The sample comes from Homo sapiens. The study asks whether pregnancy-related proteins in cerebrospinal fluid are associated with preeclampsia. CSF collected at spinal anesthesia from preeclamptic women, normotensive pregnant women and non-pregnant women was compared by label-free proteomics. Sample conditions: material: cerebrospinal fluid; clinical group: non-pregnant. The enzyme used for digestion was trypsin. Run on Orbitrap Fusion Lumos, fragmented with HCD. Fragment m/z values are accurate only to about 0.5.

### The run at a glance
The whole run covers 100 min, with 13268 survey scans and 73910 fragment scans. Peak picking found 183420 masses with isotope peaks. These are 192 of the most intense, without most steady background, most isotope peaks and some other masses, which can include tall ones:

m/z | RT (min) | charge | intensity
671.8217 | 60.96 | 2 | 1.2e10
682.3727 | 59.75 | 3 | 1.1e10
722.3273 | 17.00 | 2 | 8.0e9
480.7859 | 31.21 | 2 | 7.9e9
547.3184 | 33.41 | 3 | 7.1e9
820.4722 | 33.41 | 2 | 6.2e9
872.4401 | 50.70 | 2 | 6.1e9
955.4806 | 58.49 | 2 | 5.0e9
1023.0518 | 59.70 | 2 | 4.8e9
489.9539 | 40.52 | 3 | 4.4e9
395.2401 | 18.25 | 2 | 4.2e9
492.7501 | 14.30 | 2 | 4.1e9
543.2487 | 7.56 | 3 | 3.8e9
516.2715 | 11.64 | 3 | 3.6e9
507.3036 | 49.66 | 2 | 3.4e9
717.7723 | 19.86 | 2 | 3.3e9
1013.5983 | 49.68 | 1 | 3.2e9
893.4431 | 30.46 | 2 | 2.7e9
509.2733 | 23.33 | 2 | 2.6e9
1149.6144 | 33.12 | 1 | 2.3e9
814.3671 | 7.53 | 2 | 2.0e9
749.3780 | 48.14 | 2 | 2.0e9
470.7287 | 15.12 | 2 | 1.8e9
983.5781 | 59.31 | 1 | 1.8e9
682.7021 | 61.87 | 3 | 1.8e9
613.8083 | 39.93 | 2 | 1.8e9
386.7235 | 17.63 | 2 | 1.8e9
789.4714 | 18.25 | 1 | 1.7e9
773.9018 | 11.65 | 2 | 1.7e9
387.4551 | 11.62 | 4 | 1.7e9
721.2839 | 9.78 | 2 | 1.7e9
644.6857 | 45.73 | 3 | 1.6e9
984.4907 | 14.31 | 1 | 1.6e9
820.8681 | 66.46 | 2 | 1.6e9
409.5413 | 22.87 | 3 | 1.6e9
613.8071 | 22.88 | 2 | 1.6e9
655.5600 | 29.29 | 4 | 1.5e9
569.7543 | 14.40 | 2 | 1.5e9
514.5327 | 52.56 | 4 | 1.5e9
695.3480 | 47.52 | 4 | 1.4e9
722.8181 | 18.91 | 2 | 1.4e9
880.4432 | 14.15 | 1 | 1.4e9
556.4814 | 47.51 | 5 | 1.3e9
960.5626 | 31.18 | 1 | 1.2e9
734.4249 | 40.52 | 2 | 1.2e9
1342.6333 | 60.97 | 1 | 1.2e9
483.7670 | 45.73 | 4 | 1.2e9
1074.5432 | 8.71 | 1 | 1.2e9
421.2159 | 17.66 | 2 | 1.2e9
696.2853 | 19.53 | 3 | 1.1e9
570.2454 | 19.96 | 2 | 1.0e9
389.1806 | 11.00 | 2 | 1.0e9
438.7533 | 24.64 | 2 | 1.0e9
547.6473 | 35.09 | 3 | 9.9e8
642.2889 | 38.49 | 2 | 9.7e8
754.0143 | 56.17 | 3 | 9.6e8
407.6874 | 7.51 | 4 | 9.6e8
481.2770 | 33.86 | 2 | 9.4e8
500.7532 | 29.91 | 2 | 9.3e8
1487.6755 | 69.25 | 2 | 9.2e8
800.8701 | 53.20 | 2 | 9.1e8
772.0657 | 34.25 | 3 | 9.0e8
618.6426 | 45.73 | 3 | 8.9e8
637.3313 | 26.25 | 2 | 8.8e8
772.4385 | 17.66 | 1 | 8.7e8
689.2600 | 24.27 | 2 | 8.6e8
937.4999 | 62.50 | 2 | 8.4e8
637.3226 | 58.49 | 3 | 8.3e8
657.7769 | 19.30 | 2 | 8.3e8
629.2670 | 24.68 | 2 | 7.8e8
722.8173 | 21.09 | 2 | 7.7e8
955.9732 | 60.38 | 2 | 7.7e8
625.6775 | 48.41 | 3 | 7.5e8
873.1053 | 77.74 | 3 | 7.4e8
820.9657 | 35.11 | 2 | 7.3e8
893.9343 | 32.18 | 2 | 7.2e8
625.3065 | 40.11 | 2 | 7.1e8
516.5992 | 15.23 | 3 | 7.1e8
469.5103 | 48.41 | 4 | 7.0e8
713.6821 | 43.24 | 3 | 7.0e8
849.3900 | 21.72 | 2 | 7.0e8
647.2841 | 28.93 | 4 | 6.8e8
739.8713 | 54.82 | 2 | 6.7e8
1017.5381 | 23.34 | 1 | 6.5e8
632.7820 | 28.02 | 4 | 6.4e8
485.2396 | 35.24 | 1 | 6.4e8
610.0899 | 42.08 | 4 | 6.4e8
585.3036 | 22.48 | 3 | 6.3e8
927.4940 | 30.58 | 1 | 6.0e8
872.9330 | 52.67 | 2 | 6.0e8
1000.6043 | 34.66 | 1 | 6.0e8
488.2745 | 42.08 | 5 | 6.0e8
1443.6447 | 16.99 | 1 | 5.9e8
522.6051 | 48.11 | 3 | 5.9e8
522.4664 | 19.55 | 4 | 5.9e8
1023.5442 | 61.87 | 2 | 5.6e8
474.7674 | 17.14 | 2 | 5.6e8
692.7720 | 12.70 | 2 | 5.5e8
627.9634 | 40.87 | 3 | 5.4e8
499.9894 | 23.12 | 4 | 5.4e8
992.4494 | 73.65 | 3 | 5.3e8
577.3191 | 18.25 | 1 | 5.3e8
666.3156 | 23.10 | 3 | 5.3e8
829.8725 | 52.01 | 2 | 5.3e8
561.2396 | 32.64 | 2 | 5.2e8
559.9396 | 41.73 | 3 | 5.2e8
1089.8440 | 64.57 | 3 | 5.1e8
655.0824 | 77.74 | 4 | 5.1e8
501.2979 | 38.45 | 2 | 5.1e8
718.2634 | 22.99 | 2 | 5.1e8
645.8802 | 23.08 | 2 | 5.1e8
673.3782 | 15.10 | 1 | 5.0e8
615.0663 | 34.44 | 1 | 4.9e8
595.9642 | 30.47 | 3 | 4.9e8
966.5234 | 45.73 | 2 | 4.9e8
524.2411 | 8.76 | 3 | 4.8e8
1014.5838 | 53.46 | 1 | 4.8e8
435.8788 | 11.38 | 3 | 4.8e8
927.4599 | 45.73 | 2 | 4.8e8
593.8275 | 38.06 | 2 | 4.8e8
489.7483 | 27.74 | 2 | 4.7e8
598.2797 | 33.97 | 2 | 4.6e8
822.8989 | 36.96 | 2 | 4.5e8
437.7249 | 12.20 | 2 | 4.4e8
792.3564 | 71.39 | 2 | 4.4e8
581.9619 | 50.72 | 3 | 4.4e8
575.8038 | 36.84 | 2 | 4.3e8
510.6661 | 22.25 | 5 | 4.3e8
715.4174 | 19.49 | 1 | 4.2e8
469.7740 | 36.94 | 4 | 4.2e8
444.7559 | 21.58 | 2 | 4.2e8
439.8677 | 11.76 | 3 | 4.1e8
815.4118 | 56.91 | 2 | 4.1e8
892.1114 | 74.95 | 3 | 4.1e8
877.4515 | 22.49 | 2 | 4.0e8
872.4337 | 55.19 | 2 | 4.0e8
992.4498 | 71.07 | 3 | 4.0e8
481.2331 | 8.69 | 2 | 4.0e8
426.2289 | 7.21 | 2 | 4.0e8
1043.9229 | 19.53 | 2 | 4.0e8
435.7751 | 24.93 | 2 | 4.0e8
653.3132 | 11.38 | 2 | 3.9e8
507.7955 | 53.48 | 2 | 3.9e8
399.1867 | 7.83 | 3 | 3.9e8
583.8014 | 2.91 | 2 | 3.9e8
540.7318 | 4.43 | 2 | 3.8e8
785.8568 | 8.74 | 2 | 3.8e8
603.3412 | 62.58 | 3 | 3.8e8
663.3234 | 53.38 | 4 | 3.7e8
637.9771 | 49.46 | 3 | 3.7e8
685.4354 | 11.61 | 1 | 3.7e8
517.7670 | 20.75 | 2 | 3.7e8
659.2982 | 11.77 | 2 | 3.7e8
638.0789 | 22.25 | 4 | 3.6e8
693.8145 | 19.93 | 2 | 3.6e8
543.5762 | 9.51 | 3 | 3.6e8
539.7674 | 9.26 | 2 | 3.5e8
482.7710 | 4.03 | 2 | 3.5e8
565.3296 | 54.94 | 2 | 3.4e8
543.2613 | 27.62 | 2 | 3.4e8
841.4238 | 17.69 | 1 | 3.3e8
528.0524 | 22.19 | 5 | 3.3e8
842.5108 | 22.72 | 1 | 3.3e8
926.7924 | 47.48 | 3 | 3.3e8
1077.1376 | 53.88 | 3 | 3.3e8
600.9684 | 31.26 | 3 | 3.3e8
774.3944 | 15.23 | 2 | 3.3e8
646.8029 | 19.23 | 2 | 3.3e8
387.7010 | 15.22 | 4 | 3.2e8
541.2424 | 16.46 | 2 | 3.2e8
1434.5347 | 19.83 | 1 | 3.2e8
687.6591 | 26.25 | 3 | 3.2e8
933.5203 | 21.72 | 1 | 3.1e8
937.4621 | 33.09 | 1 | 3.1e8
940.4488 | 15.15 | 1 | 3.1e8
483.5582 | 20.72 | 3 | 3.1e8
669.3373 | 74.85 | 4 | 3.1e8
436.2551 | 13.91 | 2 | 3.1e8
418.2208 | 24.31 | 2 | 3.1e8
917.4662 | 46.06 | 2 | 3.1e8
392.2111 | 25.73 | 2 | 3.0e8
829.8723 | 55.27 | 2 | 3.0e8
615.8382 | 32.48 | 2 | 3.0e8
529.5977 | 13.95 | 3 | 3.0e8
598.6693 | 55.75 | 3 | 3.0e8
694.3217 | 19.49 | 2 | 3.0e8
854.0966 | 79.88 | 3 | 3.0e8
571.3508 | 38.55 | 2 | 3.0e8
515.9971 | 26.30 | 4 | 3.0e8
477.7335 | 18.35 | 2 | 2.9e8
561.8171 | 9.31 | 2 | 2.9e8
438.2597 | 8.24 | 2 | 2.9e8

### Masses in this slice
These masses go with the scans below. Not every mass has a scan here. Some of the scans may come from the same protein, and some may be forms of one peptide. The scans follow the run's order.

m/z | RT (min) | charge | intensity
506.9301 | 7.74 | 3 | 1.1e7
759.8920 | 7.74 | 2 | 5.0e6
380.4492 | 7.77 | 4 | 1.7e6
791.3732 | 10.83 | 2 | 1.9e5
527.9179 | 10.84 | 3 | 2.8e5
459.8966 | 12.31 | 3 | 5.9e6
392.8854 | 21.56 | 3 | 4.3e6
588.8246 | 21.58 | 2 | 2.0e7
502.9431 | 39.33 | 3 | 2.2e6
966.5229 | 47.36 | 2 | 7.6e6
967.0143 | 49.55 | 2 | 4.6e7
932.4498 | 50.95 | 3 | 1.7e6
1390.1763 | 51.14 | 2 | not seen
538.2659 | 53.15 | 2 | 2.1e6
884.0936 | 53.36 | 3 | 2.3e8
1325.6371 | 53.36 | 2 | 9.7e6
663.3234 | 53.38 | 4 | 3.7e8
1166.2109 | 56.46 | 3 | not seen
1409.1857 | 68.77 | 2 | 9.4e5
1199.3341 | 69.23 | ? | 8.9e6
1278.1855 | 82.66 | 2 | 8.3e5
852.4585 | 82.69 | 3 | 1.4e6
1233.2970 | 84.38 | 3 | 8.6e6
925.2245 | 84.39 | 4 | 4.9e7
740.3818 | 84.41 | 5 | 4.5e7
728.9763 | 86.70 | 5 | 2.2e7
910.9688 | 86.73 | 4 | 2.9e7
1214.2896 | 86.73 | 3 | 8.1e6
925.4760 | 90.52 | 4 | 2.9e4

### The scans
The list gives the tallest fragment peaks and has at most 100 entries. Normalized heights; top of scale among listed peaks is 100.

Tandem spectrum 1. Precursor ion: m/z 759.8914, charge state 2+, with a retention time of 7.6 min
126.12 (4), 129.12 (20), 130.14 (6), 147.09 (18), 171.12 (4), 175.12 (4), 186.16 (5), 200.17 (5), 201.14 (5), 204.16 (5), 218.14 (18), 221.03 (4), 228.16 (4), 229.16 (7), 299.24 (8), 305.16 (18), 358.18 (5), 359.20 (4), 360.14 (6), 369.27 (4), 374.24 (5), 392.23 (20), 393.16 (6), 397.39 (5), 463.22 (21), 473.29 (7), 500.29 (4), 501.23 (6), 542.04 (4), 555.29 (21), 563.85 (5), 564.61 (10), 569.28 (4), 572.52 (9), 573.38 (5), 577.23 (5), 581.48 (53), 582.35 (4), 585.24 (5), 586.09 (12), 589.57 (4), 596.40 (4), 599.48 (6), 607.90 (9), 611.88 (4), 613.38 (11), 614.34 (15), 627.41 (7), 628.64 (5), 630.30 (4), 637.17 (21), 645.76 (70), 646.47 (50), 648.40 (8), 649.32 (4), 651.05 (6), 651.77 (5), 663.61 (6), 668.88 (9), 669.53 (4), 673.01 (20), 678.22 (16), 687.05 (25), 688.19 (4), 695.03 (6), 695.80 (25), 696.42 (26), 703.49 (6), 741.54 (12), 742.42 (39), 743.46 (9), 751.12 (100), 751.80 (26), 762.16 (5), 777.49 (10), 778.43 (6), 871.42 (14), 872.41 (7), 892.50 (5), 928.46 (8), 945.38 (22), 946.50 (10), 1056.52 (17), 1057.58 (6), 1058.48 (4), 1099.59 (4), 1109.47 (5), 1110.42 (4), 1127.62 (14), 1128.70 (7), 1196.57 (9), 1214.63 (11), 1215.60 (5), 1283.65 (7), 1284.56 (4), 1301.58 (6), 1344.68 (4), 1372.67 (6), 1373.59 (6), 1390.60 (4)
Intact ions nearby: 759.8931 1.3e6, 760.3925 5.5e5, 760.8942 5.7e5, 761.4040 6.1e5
Fragment annotation: [(147.09, "y1 +K"), (218.14, "y2 +A"), (305.16, "y3 +S"), (392.23, "y4 +S"), (463.22, "y5 +A"), (648.40, "y7 +GK"), (777.49, "y8 +E"), (892.50, "y9 +D"), (581.48, "y11(2+) +LR"), (645.76, "y12(2+) +E"), (703.49, "y13(2+) +D"), (229.16, "b2 +LD"), (358.18, "b3 +E"), (627.41, "b5 +LR"), (742.42, "b6 +D"), (871.42, "b7 +E"), (928.46, "b8 +G"), (1056.52, "b9 +K"), (1127.62, "b10 +A"), (1214.63, "b11 +S"), (607.90, "b11(2+)"), (1301.58, "b12 +S"), (1372.67, "b13 +A"), (687.05, "b13(2+)"), (129.12, "y1-H2O"), (200.17, "y2-H2O"), (374.24, "y4-H2O"), (630.30, "y7-H2O"), (572.52, "y11-H2O(2+)"), (1109.47, "b10-H2O"), (1196.57, "b11-H2O"), (1283.65, "b12-H2O"), (1099.59, "a10"), (1344.68, "a13"), (751.12, "parent-H2O(2+)"), (393.16, "y4+i"), (649.32, "y7+i"), (743.46, "b6+i"), (778.43, "y8+i"), (872.41, "b7+i"), (1057.58, "b9+i"), (1128.70, "b10+i"), (1215.60, "b11+i"), (1373.59, "b13+i")]
Proposed sequence: LDELRDEGKASSAK [99%]

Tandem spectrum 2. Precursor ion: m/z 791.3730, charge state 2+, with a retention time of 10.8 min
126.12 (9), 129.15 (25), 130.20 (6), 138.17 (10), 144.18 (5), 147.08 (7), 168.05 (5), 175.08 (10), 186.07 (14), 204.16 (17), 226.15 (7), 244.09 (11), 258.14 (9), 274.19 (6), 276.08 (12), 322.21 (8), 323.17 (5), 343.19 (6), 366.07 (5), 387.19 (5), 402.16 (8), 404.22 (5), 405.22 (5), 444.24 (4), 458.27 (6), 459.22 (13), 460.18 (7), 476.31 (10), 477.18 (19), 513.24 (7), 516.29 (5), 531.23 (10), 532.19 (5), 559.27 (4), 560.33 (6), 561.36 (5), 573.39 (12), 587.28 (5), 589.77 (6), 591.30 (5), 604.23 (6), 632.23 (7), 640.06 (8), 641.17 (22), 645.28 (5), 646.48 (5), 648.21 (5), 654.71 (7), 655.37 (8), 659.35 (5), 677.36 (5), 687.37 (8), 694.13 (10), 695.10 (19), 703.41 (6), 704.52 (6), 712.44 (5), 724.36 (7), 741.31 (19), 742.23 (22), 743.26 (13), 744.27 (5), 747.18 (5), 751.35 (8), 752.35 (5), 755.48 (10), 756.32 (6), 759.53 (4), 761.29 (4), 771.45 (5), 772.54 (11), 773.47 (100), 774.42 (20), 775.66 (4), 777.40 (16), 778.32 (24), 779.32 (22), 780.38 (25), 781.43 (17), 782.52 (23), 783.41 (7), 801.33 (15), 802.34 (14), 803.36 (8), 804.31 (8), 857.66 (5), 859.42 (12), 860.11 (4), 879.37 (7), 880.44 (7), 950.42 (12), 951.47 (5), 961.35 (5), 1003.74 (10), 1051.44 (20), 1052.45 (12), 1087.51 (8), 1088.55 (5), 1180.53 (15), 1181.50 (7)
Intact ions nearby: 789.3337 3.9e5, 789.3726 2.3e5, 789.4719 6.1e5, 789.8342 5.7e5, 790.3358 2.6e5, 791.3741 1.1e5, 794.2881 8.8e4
Fragment annotation: [(147.08, "y1 +K"), (276.08, "y2 +E"), (476.31, "y4 +AE"), (751.35, "y6 +FQ"), (879.37, "y7 +Q"), (950.42, "y8 +A"), (1051.44, "y9 +T"), (1180.53, "y10 +E"), (274.19, "b3 +ASD"), (402.16, "b4 +K"), (531.23, "b5 +E"), (632.23, "b6 +T"), (129.15, "y1-H2O"), (258.14, "y2-H2O"), (387.19, "y3-H2O"), (458.27, "y4-H2O"), (459.22, "y4-NH3"), (587.28, "y5-NH3"), (513.24, "b5-H2O"), (961.35, "b9-NH3"), (782.52, "parent-H2O(2+)"), (752.35, "y6+i"), (951.47, "y8+i"), (1052.45, "y9+i"), (1181.50, "y10+i")]
Proposed sequence: ASDKETAQFQAEEK [99%]

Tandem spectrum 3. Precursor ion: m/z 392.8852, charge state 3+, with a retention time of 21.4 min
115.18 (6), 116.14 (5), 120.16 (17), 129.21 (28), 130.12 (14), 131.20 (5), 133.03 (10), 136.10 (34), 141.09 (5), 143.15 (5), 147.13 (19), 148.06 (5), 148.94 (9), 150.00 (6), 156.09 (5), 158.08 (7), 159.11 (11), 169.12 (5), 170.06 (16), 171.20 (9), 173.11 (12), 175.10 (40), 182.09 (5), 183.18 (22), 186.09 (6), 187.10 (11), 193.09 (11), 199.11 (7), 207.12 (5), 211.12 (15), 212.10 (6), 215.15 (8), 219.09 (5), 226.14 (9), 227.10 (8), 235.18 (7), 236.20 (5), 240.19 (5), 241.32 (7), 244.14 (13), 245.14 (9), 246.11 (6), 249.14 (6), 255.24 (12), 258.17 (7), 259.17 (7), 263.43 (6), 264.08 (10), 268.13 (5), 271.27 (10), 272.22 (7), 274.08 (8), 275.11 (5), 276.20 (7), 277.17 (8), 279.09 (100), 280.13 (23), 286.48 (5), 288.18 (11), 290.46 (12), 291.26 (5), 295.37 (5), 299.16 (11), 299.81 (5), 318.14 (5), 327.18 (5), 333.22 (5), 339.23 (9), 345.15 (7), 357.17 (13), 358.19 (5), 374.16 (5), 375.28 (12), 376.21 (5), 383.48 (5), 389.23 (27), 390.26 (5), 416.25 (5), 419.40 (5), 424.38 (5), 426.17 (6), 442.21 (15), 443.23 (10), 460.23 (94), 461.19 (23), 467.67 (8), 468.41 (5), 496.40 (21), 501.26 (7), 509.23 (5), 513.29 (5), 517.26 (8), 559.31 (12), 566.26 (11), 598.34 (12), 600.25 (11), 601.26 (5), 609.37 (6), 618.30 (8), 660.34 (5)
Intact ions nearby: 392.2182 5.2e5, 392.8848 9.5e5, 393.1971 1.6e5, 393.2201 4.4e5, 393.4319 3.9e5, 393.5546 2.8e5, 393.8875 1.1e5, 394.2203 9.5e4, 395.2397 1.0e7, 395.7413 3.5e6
Fragment annotation: [(175.10, "y1 +R"), (288.18, "y2 +L"), (389.23, "y3 +T"), (460.23, "y4 +A"), (559.31, "y5 +V"), (660.34, "y6 +T"), (244.14, "b2 +DK"), (357.17, "b3 +L"), (517.26, "b4 +C[Carbamidomethyl]"), (618.30, "b5 +T"), (442.21, "y4-H2O"), (226.14, "b2-H2O"), (600.25, "b5-H2O"), (390.26, "y3+i"), (461.19, "y4+i")]
Proposed sequence: DKLC[Carbamidomethyl]TVATLR [99%]

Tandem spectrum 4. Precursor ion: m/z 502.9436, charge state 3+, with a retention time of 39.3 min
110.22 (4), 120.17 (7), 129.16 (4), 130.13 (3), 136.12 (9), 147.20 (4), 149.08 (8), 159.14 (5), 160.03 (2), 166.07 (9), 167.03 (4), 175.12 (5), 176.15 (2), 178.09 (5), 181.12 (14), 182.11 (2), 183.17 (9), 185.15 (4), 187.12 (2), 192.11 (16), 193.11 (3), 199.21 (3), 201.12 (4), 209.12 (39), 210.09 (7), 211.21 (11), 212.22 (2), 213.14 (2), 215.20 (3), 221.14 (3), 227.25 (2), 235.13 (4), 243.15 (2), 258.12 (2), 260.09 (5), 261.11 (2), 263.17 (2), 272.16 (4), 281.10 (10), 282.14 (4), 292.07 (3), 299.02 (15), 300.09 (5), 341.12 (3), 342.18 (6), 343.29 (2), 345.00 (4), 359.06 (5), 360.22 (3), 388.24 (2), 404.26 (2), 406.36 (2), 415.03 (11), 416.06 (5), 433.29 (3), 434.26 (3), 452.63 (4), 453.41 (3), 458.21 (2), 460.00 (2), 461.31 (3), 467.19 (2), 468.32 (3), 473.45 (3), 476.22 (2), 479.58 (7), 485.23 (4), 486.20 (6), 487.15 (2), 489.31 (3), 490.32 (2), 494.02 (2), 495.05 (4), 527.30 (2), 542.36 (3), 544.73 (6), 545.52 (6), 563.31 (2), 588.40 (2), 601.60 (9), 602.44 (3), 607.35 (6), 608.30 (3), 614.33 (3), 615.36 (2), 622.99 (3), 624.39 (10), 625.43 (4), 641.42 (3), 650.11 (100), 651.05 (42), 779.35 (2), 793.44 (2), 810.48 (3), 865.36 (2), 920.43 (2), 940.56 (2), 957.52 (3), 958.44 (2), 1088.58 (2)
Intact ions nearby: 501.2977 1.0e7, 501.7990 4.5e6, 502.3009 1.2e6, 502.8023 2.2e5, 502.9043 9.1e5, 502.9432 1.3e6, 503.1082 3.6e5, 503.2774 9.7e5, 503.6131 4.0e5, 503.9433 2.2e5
Fragment annotation: [(175.12, "y1 +R"), (272.16, "y2 +P"), (527.30, "y4 +VR"), (624.39, "y5 +P"), (810.48, "y6 +W"), (957.52, "y7 +F"), (1088.58, "y8 +M"), (601.60, "y9(2+) +L"), (650.11, "y10(2+) +P"), (209.12, "b2 +AH"), (192.11, "b2-NH3"), (181.12, "a2"), (120.17, "imm. F"), (159.14, "imm. W"), (625.43, "y5+i"), (958.44, "y7+i")]
Proposed sequence: AHPLMFWPVRPR [99%]

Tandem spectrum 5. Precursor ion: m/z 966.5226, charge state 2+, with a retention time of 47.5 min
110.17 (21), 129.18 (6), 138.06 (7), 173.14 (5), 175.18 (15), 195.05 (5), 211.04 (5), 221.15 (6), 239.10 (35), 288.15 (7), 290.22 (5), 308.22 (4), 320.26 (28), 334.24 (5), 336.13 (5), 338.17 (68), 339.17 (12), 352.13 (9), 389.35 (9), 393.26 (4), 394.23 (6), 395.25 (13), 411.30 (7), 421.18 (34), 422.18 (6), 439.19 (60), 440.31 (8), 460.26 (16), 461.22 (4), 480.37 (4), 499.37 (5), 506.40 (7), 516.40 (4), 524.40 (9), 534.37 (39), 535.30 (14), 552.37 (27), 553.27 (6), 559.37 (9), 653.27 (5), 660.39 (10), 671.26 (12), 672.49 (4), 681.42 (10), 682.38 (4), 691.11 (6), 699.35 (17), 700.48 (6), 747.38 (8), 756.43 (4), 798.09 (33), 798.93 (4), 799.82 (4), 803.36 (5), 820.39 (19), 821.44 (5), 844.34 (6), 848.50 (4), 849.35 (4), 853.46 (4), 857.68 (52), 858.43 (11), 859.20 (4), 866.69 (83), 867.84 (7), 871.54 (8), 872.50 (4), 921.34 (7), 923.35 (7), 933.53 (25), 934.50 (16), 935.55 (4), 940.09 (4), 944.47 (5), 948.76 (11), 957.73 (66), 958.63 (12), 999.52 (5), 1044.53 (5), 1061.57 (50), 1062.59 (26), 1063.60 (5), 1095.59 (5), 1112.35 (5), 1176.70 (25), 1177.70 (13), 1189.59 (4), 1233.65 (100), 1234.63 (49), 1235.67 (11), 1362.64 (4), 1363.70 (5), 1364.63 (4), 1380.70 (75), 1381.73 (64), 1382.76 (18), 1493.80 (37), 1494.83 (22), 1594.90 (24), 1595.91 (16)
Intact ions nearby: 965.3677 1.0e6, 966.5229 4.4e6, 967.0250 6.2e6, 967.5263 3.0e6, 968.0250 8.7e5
Compared with scan 3, this peptide measures about 755.40 Da heavier. The peaks in common include scan 3's y1, y2, y3, y4, y5 and y6. Shifted by that mass: scan 3's b2 to 999.52 (b9 here).
Fragment annotation: [(175.18, "y1 +R"), (288.15, "y2 +L"), (389.35, "y3 +T"), (460.26, "y4 +A"), (559.37, "y5 +V"), (660.39, "y6 +T"), (820.39, "y7 +C[Carbamidomethyl]"), (933.53, "y8 +L"), (1061.57, "y9 +K"), (1176.70, "y10 +D"), (1233.65, "y11 +G"), (1380.70, "y12 +F"), (1493.80, "y13 +L"), (747.38, "y13(2+)"), (1594.90, "y14 +T"), (798.09, "y14(2+)"), (866.69, "y15(2+) +H"), (338.17, "b3 +SLH"), (439.19, "b4 +T"), (552.37, "b5 +L"), (699.35, "b6 +F"), (756.43, "b7 +G"), (871.54, "b8 +D"), (999.52, "b9 +K"), (803.36, "y7-NH3"), (1044.53, "y9-NH3"), (1362.64, "y12-H2O"), (1363.70, "y12-NH3"), (857.68, "y15-H2O(2+)"), (320.26, "b3-H2O"), (421.18, "b4-H2O"), (534.37, "b5-H2O"), (681.42, "b6-H2O"), (853.46, "b8-H2O"), (1095.59, "b10-NH3"), (173.14, "a2"), (411.30, "a4"), (524.40, "a5"), (957.73, "parent-H2O(2+)"), (110.17, "imm. H"), (440.31, "b4+i"), (461.22, "y4+i"), (535.30, "b5-H2O+i"), (553.27, "b5+i"), (682.38, "b6-H2O+i"), (700.48, "b6+i"), (821.44, "y7+i"), (872.50, "b8+i"), (934.50, "y8+i"), (1062.59, "y9+i"), (1177.70, "y10+i"), (1234.63, "y11+i"), (1364.63, "y12-NH3+i"), (1381.73, "y12+i"), (1494.83, "y13+i"), (1595.91, "y14+i")]
Proposed sequence: SLHTLFGDKLC[Carbamidomethyl]TVATLR [99%]

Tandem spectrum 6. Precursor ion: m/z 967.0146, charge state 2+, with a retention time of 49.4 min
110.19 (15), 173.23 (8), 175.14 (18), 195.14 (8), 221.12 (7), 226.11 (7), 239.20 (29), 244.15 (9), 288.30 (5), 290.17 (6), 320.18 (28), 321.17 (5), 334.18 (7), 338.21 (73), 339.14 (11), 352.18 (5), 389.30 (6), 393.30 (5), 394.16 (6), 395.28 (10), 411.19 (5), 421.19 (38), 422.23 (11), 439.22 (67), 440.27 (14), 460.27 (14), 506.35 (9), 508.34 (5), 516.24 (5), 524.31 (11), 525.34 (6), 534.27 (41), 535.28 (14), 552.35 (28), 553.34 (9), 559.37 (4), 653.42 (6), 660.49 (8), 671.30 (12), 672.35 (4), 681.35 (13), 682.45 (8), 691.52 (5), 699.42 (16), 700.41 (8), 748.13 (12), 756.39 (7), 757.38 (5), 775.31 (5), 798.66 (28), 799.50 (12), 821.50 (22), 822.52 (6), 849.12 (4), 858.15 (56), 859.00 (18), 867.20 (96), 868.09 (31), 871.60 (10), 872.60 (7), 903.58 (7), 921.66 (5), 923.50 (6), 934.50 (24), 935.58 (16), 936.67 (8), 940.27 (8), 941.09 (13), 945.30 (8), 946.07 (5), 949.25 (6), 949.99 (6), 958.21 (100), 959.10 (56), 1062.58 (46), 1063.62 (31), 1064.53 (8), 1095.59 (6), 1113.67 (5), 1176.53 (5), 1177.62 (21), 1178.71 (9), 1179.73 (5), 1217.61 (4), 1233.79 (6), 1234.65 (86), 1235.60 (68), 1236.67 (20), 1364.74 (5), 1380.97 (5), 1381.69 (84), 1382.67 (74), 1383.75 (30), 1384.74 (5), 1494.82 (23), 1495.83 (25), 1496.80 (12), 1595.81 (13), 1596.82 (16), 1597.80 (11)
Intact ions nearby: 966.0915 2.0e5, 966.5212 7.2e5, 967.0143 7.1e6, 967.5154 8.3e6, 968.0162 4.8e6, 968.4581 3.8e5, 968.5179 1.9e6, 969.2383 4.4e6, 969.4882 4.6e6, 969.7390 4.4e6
Fragment annotation: no ion series assigned
Proposed sequence: no confident match

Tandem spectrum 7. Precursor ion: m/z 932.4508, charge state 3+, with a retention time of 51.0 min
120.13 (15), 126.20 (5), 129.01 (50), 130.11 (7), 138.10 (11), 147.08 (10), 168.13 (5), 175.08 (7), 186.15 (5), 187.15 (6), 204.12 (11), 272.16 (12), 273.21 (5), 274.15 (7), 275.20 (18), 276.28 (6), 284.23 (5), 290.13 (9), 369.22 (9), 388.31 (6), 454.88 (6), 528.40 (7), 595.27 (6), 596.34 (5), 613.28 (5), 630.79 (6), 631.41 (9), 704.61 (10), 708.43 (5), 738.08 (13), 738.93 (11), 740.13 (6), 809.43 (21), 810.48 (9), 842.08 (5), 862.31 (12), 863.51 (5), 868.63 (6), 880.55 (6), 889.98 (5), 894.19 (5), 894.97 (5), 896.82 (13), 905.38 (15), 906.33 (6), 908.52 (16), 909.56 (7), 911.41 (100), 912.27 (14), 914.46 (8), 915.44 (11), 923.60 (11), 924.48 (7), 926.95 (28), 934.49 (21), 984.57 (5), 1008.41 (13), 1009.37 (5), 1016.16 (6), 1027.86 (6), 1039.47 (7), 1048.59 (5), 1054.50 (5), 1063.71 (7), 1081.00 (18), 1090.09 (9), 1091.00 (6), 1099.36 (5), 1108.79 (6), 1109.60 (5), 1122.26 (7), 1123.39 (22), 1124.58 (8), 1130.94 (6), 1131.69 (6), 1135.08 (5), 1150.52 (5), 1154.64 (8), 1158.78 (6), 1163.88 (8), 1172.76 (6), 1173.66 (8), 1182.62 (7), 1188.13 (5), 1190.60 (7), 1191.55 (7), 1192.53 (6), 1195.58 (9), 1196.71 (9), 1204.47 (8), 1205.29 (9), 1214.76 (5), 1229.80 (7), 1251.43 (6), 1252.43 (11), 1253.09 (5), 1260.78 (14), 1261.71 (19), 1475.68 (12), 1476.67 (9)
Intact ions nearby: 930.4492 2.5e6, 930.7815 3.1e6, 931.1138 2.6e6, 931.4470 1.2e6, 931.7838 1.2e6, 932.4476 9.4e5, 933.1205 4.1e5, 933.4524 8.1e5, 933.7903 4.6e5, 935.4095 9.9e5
Fragment annotation: [(147.08, "y1 +K"), (275.20, "y2 +K"), (138.10, "y2(2+)"), (388.31, "y3 +L"), (1261.71, "y10"), (631.41, "y10(2+)"), (369.22, "b3 +LVR"), (595.27, "b5 +PE"), (809.43, "b7 +VD"), (908.52, "b8 +V"), (1016.16, "b17(2+)"), (1130.94, "b19(2+) +ET"), (129.01, "y1-H2O"), (1195.58, "b20-H2O(2+)"), (120.13, "imm. F"), (810.48, "b7+i"), (909.56, "b8+i")]
Proposed sequence: LVRPEVDVM[Oxidation]C[Carbamidomethyl]TAFHDN[Deamidated]EETFLKK [80%]

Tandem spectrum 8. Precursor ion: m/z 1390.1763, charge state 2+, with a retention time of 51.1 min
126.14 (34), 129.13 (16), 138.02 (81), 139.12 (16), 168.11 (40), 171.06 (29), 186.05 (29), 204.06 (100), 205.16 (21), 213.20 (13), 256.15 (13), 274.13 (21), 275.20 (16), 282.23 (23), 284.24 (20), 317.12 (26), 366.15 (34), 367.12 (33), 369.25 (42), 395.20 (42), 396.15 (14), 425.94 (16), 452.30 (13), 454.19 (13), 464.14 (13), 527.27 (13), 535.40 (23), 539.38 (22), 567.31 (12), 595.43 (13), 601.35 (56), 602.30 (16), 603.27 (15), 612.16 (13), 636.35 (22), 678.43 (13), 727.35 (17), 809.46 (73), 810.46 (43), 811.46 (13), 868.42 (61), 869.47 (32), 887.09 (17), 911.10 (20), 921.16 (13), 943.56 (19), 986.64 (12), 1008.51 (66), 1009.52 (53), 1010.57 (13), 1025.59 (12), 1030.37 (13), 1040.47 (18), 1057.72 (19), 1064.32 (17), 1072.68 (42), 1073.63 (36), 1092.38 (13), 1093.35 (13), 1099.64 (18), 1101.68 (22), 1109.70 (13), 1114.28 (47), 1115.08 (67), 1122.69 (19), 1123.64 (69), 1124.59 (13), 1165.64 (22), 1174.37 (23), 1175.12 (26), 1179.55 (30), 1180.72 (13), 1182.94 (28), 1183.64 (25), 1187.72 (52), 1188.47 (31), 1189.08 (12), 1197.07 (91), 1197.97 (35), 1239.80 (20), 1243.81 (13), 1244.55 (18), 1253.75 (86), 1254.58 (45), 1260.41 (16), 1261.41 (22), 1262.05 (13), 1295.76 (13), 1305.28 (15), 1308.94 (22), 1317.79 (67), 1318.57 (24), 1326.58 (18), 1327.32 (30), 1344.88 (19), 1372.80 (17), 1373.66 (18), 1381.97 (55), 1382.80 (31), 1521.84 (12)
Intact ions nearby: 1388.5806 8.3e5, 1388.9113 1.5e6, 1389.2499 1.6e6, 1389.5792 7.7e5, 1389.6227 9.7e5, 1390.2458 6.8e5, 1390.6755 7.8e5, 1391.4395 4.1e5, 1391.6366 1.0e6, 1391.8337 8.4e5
Fragment annotation: [(535.40, "y4"), (636.35, "y5 +T"), (1261.41, "y10"), (213.20, "b2 +LV"), (369.25, "b3 +R"), (595.43, "b5 +PE"), (809.46, "b7 +VD"), (1072.68, "b18(2+)"), (129.13, "y1-H2O"), (567.31, "a5"), (810.46, "b7+i")]
Proposed sequence: LVRPEVDVMC[Carbamidomethyl]TAFHDN[Deamidated]EETFLKK [35%]

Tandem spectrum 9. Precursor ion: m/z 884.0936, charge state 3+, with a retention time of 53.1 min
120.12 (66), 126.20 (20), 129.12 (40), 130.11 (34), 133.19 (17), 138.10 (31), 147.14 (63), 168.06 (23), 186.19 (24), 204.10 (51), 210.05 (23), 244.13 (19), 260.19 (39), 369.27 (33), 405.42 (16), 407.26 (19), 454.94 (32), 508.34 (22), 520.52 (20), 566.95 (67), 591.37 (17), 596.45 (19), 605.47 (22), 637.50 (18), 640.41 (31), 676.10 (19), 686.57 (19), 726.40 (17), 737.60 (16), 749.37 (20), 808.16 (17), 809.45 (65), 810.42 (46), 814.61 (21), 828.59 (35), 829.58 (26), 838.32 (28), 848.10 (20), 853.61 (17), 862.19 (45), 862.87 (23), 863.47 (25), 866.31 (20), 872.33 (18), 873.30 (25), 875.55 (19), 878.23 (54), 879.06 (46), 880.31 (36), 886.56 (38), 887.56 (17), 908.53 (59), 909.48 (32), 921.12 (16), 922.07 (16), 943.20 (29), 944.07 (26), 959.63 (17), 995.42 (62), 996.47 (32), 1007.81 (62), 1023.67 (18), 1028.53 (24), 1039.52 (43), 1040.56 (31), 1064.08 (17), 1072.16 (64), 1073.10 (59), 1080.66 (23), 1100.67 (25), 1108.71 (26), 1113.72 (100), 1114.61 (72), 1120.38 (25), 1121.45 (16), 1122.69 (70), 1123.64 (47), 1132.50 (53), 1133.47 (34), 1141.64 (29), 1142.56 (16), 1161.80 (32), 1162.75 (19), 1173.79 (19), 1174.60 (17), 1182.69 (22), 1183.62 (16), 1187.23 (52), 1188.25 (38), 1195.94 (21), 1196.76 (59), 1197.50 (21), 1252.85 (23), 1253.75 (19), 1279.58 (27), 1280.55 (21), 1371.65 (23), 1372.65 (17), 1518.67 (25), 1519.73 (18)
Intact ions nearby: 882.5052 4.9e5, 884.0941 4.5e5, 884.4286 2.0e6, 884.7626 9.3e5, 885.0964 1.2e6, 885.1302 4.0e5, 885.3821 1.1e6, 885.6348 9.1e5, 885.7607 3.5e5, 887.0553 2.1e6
Fragment annotation: [(147.14, "y1 +K"), (260.19, "y2 +L"), (407.26, "y3 +F"), (204.10, "y3(2+)"), (508.34, "y4 +T"), (880.31, "y7 +NEE"), (995.42, "y8 +D"), (1132.50, "y9 +H"), (566.95, "y9(2+)"), (1279.58, "y10 +F"), (640.41, "y10(2+)"), (676.10, "y11(2+) +A"), (726.40, "y12(2+) +T"), (872.33, "y14(2+) +MC[Carbamidomethyl]"), (1028.53, "y17(2+) +VDV"), (1141.64, "y19(2+) +PE"), (369.27, "b3 +LVR"), (809.45, "b7"), (405.42, "b7(2+)"), (908.53, "b8 +V"), (454.94, "b8(2+)"), (1039.52, "b9 +M"), (520.52, "b9(2+)"), (1371.65, "b12 +C[Carbamidomethyl]TA"), (686.57, "b12(2+)"), (1518.67, "b13 +F"), (828.59, "b14(2+) +H"), (943.20, "b16(2+) +DN"), (1007.81, "b17(2+) +E"), (1072.16, "b18(2+) +E"), (1122.69, "b19(2+) +T"), (1195.94, "b20(2+) +F"), (1252.85, "b21(2+) +L"), (129.12, "y1-H2O"), (749.37, "y6-NH3"), (862.87, "y14-H2O(2+)"), (878.23, "parent-H2O(3+)"), (120.12, "imm. F"), (909.48, "b8+i"), (996.47, "y8+i"), (1040.56, "b9+i"), (1133.47, "y9+i"), (1280.55, "y10+i"), (1372.65, "b12+i"), (1519.73, "b13+i")]
Proposed sequence: LVRPEVDVMC[Carbamidomethyl]TAFHDNEETFLK [99%]

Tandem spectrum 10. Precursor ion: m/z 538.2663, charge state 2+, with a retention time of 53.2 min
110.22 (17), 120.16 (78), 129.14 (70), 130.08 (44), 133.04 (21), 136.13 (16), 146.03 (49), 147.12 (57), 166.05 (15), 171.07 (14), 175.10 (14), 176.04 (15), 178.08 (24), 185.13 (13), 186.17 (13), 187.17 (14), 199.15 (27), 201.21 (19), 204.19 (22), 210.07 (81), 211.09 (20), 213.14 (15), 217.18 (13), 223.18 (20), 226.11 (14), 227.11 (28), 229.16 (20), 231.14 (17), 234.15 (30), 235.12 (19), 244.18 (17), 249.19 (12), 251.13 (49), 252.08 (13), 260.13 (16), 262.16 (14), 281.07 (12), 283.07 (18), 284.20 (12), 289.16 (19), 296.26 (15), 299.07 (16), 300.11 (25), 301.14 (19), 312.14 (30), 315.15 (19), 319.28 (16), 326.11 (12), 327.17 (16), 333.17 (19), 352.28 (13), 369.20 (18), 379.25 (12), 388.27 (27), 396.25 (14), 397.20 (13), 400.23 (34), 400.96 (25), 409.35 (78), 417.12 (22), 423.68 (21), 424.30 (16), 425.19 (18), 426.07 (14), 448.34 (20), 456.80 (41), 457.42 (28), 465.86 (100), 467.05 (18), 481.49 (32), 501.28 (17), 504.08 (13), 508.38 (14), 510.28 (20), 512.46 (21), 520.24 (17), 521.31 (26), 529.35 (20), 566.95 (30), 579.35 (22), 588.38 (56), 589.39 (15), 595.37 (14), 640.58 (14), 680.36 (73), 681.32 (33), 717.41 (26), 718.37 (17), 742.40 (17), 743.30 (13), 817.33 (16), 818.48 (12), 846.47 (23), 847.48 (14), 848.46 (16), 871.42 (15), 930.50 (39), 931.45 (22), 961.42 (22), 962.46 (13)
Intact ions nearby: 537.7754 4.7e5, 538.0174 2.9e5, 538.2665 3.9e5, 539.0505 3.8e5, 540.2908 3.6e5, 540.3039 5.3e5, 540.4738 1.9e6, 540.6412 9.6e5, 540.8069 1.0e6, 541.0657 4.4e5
Fragment annotation: [(147.12, "y1 +K"), (204.19, "y2 +G"), (333.17, "y3 +E"), (448.34, "y4 +D"), (229.16, "b2 +LD"), (129.14, "y1-H2O"), (186.17, "y2-H2O"), (201.21, "a2"), (529.35, "parent-H2O(2+)")]
Proposed sequence: LDELR[Deamidated]DEGK [20%]; alternatively LDELRDEGK at M+1 [15%]
A deamidated peptide is hard to tell from a heavier isotope of the unmodified one.

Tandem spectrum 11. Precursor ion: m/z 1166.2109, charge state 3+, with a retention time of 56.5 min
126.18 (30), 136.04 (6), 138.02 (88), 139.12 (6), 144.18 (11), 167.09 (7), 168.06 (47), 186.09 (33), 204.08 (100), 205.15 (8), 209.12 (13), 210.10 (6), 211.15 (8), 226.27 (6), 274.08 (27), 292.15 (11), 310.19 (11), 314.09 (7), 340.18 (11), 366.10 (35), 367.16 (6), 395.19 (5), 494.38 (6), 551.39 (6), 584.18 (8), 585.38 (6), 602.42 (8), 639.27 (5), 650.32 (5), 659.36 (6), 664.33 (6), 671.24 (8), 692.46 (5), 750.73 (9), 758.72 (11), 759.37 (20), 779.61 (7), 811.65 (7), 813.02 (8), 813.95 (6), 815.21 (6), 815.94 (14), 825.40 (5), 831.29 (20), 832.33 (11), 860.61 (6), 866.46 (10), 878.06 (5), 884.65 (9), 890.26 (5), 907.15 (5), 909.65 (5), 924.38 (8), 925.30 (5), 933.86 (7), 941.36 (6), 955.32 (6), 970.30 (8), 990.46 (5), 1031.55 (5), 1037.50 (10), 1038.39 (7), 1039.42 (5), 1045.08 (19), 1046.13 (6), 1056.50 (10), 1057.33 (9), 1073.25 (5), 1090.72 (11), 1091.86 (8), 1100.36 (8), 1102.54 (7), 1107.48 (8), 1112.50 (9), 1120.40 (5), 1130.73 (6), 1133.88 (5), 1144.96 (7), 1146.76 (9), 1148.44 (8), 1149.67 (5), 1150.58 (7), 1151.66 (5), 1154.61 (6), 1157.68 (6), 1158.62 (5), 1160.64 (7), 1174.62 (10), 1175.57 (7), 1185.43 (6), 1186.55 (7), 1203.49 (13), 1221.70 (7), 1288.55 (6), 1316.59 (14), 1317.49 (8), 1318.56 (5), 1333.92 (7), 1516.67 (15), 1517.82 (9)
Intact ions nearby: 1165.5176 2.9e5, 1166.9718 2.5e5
Fragment annotation: [(204.08, "y2 +GK"), (692.46, "y6"), (1037.50, "y9 +ETD"), (1174.62, "y10 +H"), (1516.67, "y13 +PMN"), (970.30, "y17(2+)"), (1090.72, "y20(2+) +GPS"), (209.12, "b2 +AH"), (340.18, "b3 +M"), (584.18, "b5 +ED"), (671.24, "b6 +S"), (831.29, "b7 +C[Carbamidomethyl]"), (1056.50, "b9 +PQ"), (1203.49, "b10 +F"), (1316.59, "b11 +L"), (884.65, "b16(2+)"), (933.86, "b17(2+) +V"), (990.46, "b18(2+) +I"), (186.09, "y2-H2O"), (1185.43, "b10-H2O"), (832.33, "b7+i"), (1175.57, "y10+i"), (1317.49, "b11+i"), (1517.82, "y13+i")]
Proposed sequence: AHMEDSC[Carbamidomethyl]PQFLGPSPLVIPMNHETDVNFQGK at M+1 [90%]

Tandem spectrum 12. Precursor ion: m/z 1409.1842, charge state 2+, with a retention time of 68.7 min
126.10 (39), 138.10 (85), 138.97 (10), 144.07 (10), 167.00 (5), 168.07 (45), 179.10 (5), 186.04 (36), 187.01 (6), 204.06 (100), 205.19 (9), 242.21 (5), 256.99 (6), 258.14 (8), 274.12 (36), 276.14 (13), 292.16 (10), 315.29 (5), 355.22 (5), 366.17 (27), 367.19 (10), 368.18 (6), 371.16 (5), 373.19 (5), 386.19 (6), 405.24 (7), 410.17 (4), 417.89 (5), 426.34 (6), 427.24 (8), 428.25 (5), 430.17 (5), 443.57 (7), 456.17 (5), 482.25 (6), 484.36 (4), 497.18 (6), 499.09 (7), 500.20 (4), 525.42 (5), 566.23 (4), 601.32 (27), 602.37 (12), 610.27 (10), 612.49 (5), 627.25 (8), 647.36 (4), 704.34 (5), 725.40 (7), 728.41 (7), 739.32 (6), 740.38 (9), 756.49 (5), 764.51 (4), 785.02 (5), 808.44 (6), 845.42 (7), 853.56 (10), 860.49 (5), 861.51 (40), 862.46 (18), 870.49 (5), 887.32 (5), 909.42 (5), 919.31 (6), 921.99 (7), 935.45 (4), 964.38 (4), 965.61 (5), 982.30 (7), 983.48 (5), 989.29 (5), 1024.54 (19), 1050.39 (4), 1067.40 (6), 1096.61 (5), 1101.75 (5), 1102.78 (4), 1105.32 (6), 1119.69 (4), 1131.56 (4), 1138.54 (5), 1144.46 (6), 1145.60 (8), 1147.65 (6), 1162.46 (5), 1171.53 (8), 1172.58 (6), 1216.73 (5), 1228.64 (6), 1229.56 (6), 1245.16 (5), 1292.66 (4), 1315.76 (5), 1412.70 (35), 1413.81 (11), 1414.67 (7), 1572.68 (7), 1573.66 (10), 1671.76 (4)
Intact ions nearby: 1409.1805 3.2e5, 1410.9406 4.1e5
Fragment annotation: [(276.14, "y2 +TR"), (405.24, "y3 +Q[Deamidated]"), (601.32, "y5 +PV"), (764.51, "y6 +Y"), (861.51, "y7 +P"), (1024.54, "y8 +Y"), (1171.53, "y9 +F"), (1228.64, "y10 +G"), (1315.76, "y11 +S"), (1412.70, "y12 +P"), (1572.68, "y13 +C[Carbamidomethyl]"), (1671.76, "y14 +V"), (1138.54, "y19(2+)"), (355.22, "b3 +LLQ"), (484.36, "b4 +E"), (740.38, "b7 +GQA"), (853.56, "b8 +L"), (1145.60, "b10 +EY"), (258.14, "y2-H2O"), (965.61, "b9-NH3"), (1216.73, "a11"), (602.37, "y5+i"), (862.46, "y7+i"), (1172.58, "y9+i"), (1413.81, "y12+i")]
Proposed sequence: LLQEGQALEYVC[Carbamidomethyl]PSGFYPYPVQ[Deamidated]TR at M+1 [90%]

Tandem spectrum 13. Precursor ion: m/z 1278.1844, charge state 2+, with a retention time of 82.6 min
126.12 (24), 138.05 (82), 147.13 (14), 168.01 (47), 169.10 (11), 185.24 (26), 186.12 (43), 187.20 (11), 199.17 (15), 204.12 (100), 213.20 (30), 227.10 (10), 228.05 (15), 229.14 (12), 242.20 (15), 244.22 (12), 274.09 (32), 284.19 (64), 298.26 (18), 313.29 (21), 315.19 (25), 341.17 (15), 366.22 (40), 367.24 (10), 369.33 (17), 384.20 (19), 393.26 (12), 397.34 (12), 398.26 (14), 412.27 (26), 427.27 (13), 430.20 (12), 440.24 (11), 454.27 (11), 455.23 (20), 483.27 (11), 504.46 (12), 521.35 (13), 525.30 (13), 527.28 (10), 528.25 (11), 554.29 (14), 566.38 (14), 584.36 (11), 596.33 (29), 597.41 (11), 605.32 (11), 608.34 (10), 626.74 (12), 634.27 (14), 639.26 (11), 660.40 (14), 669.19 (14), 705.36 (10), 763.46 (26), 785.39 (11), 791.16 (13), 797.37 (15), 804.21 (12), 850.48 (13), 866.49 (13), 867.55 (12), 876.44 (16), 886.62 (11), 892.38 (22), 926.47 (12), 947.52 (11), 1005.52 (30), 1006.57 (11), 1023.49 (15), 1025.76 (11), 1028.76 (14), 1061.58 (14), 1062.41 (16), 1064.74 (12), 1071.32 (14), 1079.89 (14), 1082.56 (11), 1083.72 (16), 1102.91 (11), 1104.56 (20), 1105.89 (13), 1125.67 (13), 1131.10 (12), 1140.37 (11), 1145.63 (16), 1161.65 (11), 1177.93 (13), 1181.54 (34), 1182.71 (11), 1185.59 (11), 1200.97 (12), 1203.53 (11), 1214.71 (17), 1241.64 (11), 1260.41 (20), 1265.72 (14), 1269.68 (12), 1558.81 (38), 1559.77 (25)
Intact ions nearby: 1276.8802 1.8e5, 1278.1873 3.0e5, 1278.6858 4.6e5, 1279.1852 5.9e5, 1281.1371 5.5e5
Fragment annotation: [(147.13, "y1 +K"), (393.26, "y3 +VF"), (521.35, "y4 +Q"), (634.27, "y5 +L"), (763.46, "y6 +E"), (892.38, "y7 +E"), (1005.52, "y8 +L"), (1104.56, "y9 +V"), (1203.53, "y10 +V"), (1558.81, "y13 +PEE"), (213.20, "b2 +VI"), (284.19, "b3 +A"), (397.34, "b4 +L"), (525.30, "b5 +Q"), (596.33, "b6 +A"), (797.37, "b9 +GGS"), (850.48, "b10-H2O"), (369.33, "a4"), (597.41, "b6+i"), (1006.57, "y8+i"), (1559.77, "y13+i")]
Proposed sequence: VIALQAGGSAEPEEVVLEELQVFK [99%]

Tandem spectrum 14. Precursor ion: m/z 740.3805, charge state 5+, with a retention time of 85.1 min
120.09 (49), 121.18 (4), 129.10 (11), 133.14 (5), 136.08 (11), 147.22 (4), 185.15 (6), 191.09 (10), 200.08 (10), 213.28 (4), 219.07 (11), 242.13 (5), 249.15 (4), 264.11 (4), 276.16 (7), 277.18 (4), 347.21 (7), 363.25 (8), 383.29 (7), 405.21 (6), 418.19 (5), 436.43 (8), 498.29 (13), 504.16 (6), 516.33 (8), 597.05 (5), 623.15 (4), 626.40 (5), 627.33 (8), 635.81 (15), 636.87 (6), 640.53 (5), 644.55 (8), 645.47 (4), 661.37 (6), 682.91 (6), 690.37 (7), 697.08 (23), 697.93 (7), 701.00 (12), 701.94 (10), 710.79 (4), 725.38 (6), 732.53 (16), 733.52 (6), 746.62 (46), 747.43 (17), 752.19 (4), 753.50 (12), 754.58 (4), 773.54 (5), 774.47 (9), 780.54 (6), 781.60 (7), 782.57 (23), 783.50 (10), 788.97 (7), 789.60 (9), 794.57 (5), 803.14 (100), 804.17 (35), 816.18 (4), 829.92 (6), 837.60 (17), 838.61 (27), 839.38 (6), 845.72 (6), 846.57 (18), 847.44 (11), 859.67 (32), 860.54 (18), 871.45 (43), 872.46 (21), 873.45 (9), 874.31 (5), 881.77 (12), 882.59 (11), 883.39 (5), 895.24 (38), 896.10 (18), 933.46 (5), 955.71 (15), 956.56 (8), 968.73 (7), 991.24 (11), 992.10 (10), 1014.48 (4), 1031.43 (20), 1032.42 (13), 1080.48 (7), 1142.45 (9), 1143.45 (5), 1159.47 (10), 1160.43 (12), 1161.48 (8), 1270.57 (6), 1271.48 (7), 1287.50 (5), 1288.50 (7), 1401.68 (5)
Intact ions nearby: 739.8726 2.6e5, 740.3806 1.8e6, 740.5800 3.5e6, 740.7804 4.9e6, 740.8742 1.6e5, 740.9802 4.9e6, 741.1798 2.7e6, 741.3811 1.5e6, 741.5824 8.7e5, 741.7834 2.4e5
Fragment annotation: [(147.22, "y1 +K"), (383.29, "y3 +HV"), (498.29, "y4 +D"), (627.33, "y5 +E"), (774.47, "y6 +F"), (871.45, "y7 +P"), (436.43, "y7(2+)"), (1031.43, "y8 +C[Carbamidomethyl]"), (516.33, "y8(2+)"), (1159.47, "y9 +Q"), (1287.50, "y10 +Q"), (644.55, "y10(2+)"), (701.00, "y11(2+) +L"), (782.57, "y12(2+) +Y"), (846.57, "y13(2+) +Q"), (955.71, "y15(2+) +FA"), (991.24, "y16(2+) +A"), (276.16, "b2 +FK"), (504.16, "b4 +DL"), (690.37, "b6 +GE"), (933.46, "b8 +EN"), (1080.48, "b9 +F"), (697.08, "b12(2+) +KAL"), (746.62, "b13(2+) +V"), (803.14, "b14(2+) +L"), (859.67, "b15(2+) +I"), (895.24, "b16(2+) +A"), (968.73, "b17(2+) +F"), (129.10, "y1-H2O"), (1014.48, "y8-NH3"), (1142.45, "y9-NH3"), (363.25, "a3"), (120.09, "imm. F"), (136.08, "imm. Y"), (872.46, "y7+i"), (1032.42, "y8+i"), (1143.45, "y9-NH3+i")]
Proposed sequence: FKDLGEENFKALVLIAFAQYLQQC[Carbamidomethyl]PFEDHVK [99%]

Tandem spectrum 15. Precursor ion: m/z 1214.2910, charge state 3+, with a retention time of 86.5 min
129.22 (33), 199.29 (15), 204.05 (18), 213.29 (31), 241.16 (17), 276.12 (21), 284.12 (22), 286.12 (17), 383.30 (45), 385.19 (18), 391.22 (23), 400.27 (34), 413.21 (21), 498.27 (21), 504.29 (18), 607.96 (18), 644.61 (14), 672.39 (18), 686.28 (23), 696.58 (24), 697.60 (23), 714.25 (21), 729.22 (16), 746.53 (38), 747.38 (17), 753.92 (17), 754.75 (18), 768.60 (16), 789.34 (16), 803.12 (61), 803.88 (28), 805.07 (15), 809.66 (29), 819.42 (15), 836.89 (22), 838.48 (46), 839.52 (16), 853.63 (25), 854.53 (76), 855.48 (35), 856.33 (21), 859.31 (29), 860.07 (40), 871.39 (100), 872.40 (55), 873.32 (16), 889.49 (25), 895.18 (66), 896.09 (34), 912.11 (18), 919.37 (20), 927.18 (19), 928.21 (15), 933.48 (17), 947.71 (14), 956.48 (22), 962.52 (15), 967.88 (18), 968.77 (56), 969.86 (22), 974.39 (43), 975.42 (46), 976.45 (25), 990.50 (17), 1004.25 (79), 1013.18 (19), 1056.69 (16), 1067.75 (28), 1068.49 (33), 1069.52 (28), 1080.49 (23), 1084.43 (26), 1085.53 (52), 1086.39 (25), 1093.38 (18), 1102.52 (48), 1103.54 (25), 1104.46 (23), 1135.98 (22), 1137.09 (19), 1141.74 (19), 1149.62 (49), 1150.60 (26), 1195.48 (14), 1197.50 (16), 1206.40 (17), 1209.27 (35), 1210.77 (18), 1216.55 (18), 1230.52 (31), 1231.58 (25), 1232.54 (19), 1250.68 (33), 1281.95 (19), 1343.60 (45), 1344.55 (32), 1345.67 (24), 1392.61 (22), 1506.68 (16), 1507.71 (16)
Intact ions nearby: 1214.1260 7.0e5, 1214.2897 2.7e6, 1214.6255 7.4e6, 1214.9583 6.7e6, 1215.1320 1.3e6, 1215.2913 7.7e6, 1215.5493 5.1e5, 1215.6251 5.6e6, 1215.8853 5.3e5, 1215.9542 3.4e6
Relative to scan 14, this peptide measures about 57.01 Da lighter. Shared peaks include scan 14's b9, b13(2+), b14(2+), b16(2+), b17(2+), y3, y4 and y7. Shifted by that mass, divided by the ion's charge: scan 14's y8 to 974.39, y9 to 1102.52, y10 to 1230.52, y12(2+) to 753.92, y15(2+) to 927.18.
Fragment annotation: [(383.30, "y3 +HVK"), (498.27, "y4 +D"), (871.39, "y7 +PFE"), (974.39, "y8 +C"), (1102.52, "y9 +Q"), (1230.52, "y10 +Q"), (1343.60, "y11 +L"), (1506.68, "y12 +Y"), (753.92, "y12(2+)"), (927.18, "y15(2+) +FAQ"), (962.52, "y16(2+) +A"), (854.53, "y22(3+)"), (276.12, "b2 +FK"), (391.22, "b3 +D"), (504.29, "b4 +L"), (819.42, "b7 +GEE"), (933.48, "b8 +N"), (1080.49, "b9 +F"), (1392.61, "b12 +KAL"), (746.53, "b13(2+) +V"), (803.12, "b14(2+) +L"), (895.18, "b16(2+) +IA"), (968.77, "b17(2+) +F"), (1004.25, "b18(2+) +A"), (1068.49, "b19(2+) +Q"), (1149.62, "b20(2+) +Y"), (1206.40, "b21(2+) +L"), (672.39, "y11(2+) or b6-H2O"), (956.48, "y8-H2O or b25(3+)"), (1084.43, "y9-H2O or y28(3+)"), (872.40, "y7+i"), (1103.54, "y9+i"), (1231.58, "y10+i"), (1344.55, "y11+i")]
Proposed sequence: FKDLGEENFKALVLIAFAQYLQQCPFEDHVK [99%]

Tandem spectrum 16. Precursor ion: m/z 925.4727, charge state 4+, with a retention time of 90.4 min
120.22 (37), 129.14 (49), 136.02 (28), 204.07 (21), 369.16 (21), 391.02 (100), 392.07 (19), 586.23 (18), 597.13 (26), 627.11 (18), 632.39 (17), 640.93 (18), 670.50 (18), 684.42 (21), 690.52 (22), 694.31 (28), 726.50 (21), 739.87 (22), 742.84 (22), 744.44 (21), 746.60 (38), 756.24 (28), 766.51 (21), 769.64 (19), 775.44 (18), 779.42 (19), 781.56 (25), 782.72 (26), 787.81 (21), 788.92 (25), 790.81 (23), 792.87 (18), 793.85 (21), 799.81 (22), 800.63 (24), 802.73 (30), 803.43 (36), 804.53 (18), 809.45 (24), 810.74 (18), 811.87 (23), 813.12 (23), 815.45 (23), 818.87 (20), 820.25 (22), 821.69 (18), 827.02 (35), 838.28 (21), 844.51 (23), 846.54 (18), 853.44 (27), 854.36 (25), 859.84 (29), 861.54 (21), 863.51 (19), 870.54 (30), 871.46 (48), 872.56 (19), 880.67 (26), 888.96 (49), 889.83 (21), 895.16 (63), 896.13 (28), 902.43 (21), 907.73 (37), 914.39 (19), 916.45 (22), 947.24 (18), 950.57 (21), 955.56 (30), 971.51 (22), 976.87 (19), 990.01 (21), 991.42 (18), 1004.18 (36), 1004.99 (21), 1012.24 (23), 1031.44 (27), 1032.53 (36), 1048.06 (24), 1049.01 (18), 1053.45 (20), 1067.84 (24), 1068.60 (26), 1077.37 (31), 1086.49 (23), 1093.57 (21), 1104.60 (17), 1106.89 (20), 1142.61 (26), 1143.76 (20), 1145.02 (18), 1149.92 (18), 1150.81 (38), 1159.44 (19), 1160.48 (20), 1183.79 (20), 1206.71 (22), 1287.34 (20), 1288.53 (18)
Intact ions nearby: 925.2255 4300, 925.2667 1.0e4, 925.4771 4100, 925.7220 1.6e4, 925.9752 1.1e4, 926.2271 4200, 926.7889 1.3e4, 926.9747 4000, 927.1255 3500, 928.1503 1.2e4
Fragment annotation: [(627.11, "y5"), (871.46, "y7 +PF"), (1031.44, "y8 +C[Carbamidomethyl]"), (1159.44, "y9 +Q"), (991.42, "y16(2+)"), (1048.06, "y17(2+) +I"), (1104.60, "y18(2+) +L"), (391.02, "b3 +FKD"), (690.52, "b6 +LGE"), (746.60, "b13(2+)"), (803.43, "b14(2+) +L"), (895.16, "b16(2+) +IA"), (1068.60, "b19(2+) +FAQ[Deamidated]"), (1206.71, "b21(2+) +YL"), (129.14, "y1-H2O"), (853.44, "y7-H2O"), (1004.18, "b18(2+) or y25(3+)"), (120.22, "imm. F"), (136.02, "imm. Y"), (392.07, "b3+i"), (872.56, "y7+i")]
Proposed sequence: FKDLGEENFKALVLIAFAQ[Deamidated]YLQQC[Carbamidomethyl]PFEDHVK [35%]; alternatively FKDLGEENFKALVLIAFAQYLQ[Deamidated]QC[Carbamidomethyl]PFEDHVK [20%]; alternatively FKDLGEENFKALVLIAFAQYLQQ[Deamidated]C[Carbamidomethyl]PFEDHVK [20%]; alternatively FKDLGEEN[Deamidated]FKALVLIAFAQYLQQC[Carbamidomethyl]PFEDHVK [10%]
The doubt is over which residue is modified.

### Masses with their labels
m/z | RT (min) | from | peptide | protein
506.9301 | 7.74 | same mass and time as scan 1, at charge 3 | LDELRDEGKASSAK | ALB
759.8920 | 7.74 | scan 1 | LDELRDEGKASSAK | ALB
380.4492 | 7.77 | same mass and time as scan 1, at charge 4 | LDELRDEGKASSAK | ALB
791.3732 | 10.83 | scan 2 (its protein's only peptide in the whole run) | ASDKETAQFQAEEK | CCER2 (rests on one peptide)
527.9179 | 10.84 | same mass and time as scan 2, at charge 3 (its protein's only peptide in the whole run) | ASDKETAQFQAEEK | CCER2 (rests on one peptide)
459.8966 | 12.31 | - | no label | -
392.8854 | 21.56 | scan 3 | DKLC[Carbamidomethyl]TVATLR | ALB
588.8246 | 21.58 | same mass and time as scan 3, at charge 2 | DKLC[Carbamidomethyl]TVATLR | ALB
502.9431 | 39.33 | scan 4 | AHPLMFWPVRPR | SEMA3G
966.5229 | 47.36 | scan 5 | SLHTLFGDKLC[Carbamidomethyl]TVATLR | ALB
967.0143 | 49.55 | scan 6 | no label | -
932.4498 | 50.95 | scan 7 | LVRPEVDVM[Oxidation]C[Carbamidomethyl]TAFHDN[Deamidated]EETFLKK (uncertain) | ALB, if the peptide is right
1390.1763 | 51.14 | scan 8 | LVRPEVDVMC[Carbamidomethyl]TAFHDN[Deamidated]EETFLKK (only a guess) | ALB, if the peptide is right
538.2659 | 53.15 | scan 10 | LDELR[Deamidated]DEGK (only a guess) | ALB, if the peptide is right
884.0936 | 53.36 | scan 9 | LVRPEVDVMC[Carbamidomethyl]TAFHDNEETFLK | ALB
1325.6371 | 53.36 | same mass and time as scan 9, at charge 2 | LVRPEVDVMC[Carbamidomethyl]TAFHDNEETFLK | ALB
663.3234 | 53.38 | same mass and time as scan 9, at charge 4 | LVRPEVDVMC[Carbamidomethyl]TAFHDNEETFLK | ALB
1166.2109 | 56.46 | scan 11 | AHMEDSC[Carbamidomethyl]PQFLGPSPLVIPMNHETDVNFQGK at M+1 | PLXNB2
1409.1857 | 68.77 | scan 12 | LLQEGQALEYVC[Carbamidomethyl]PSGFYPYPVQ[Deamidated]TR at M+1 | CFB
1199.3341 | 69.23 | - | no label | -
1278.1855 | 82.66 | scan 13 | VIALQAGGSAEPEEVVLEELQVFK | SEMA3G
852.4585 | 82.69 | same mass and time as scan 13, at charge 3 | VIALQAGGSAEPEEVVLEELQVFK | SEMA3G
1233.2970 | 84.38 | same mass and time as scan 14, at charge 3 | FKDLGEENFKALVLIAFAQYLQQC[Carbamidomethyl]PFEDHVK | ALB
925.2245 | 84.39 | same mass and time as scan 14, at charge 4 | FKDLGEENFKALVLIAFAQYLQQC[Carbamidomethyl]PFEDHVK | ALB
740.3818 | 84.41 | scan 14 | FKDLGEENFKALVLIAFAQYLQQC[Carbamidomethyl]PFEDHVK | ALB
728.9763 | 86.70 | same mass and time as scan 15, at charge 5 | FKDLGEENFKALVLIAFAQYLQQCPFEDHVK | ALB
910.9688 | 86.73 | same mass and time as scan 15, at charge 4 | FKDLGEENFKALVLIAFAQYLQQCPFEDHVK | ALB
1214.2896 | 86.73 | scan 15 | FKDLGEENFKALVLIAFAQYLQQCPFEDHVK | ALB
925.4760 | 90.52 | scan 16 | FKDLGEENFKALVLIAFAQ[Deamidated]YLQQC[Carbamidomethyl]PFEDHVK (site uncertain) | ALB

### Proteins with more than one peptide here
- Scans 1, 3, 5, 9, 14, 15 and 16: 5 peptides of Albumin (ALB, P02768). These scans cover residues 35-65, 89-105, 139-160 and 206-219 of its 609 residues. Scans 7, 8 and 10 may belong here too.
- Scans 4 and 13: 2 peptides of Semaphorin-3G (SEMA3G, Q9NS98). These scans cover residues 410-421 and 466-489 of its 782 residues.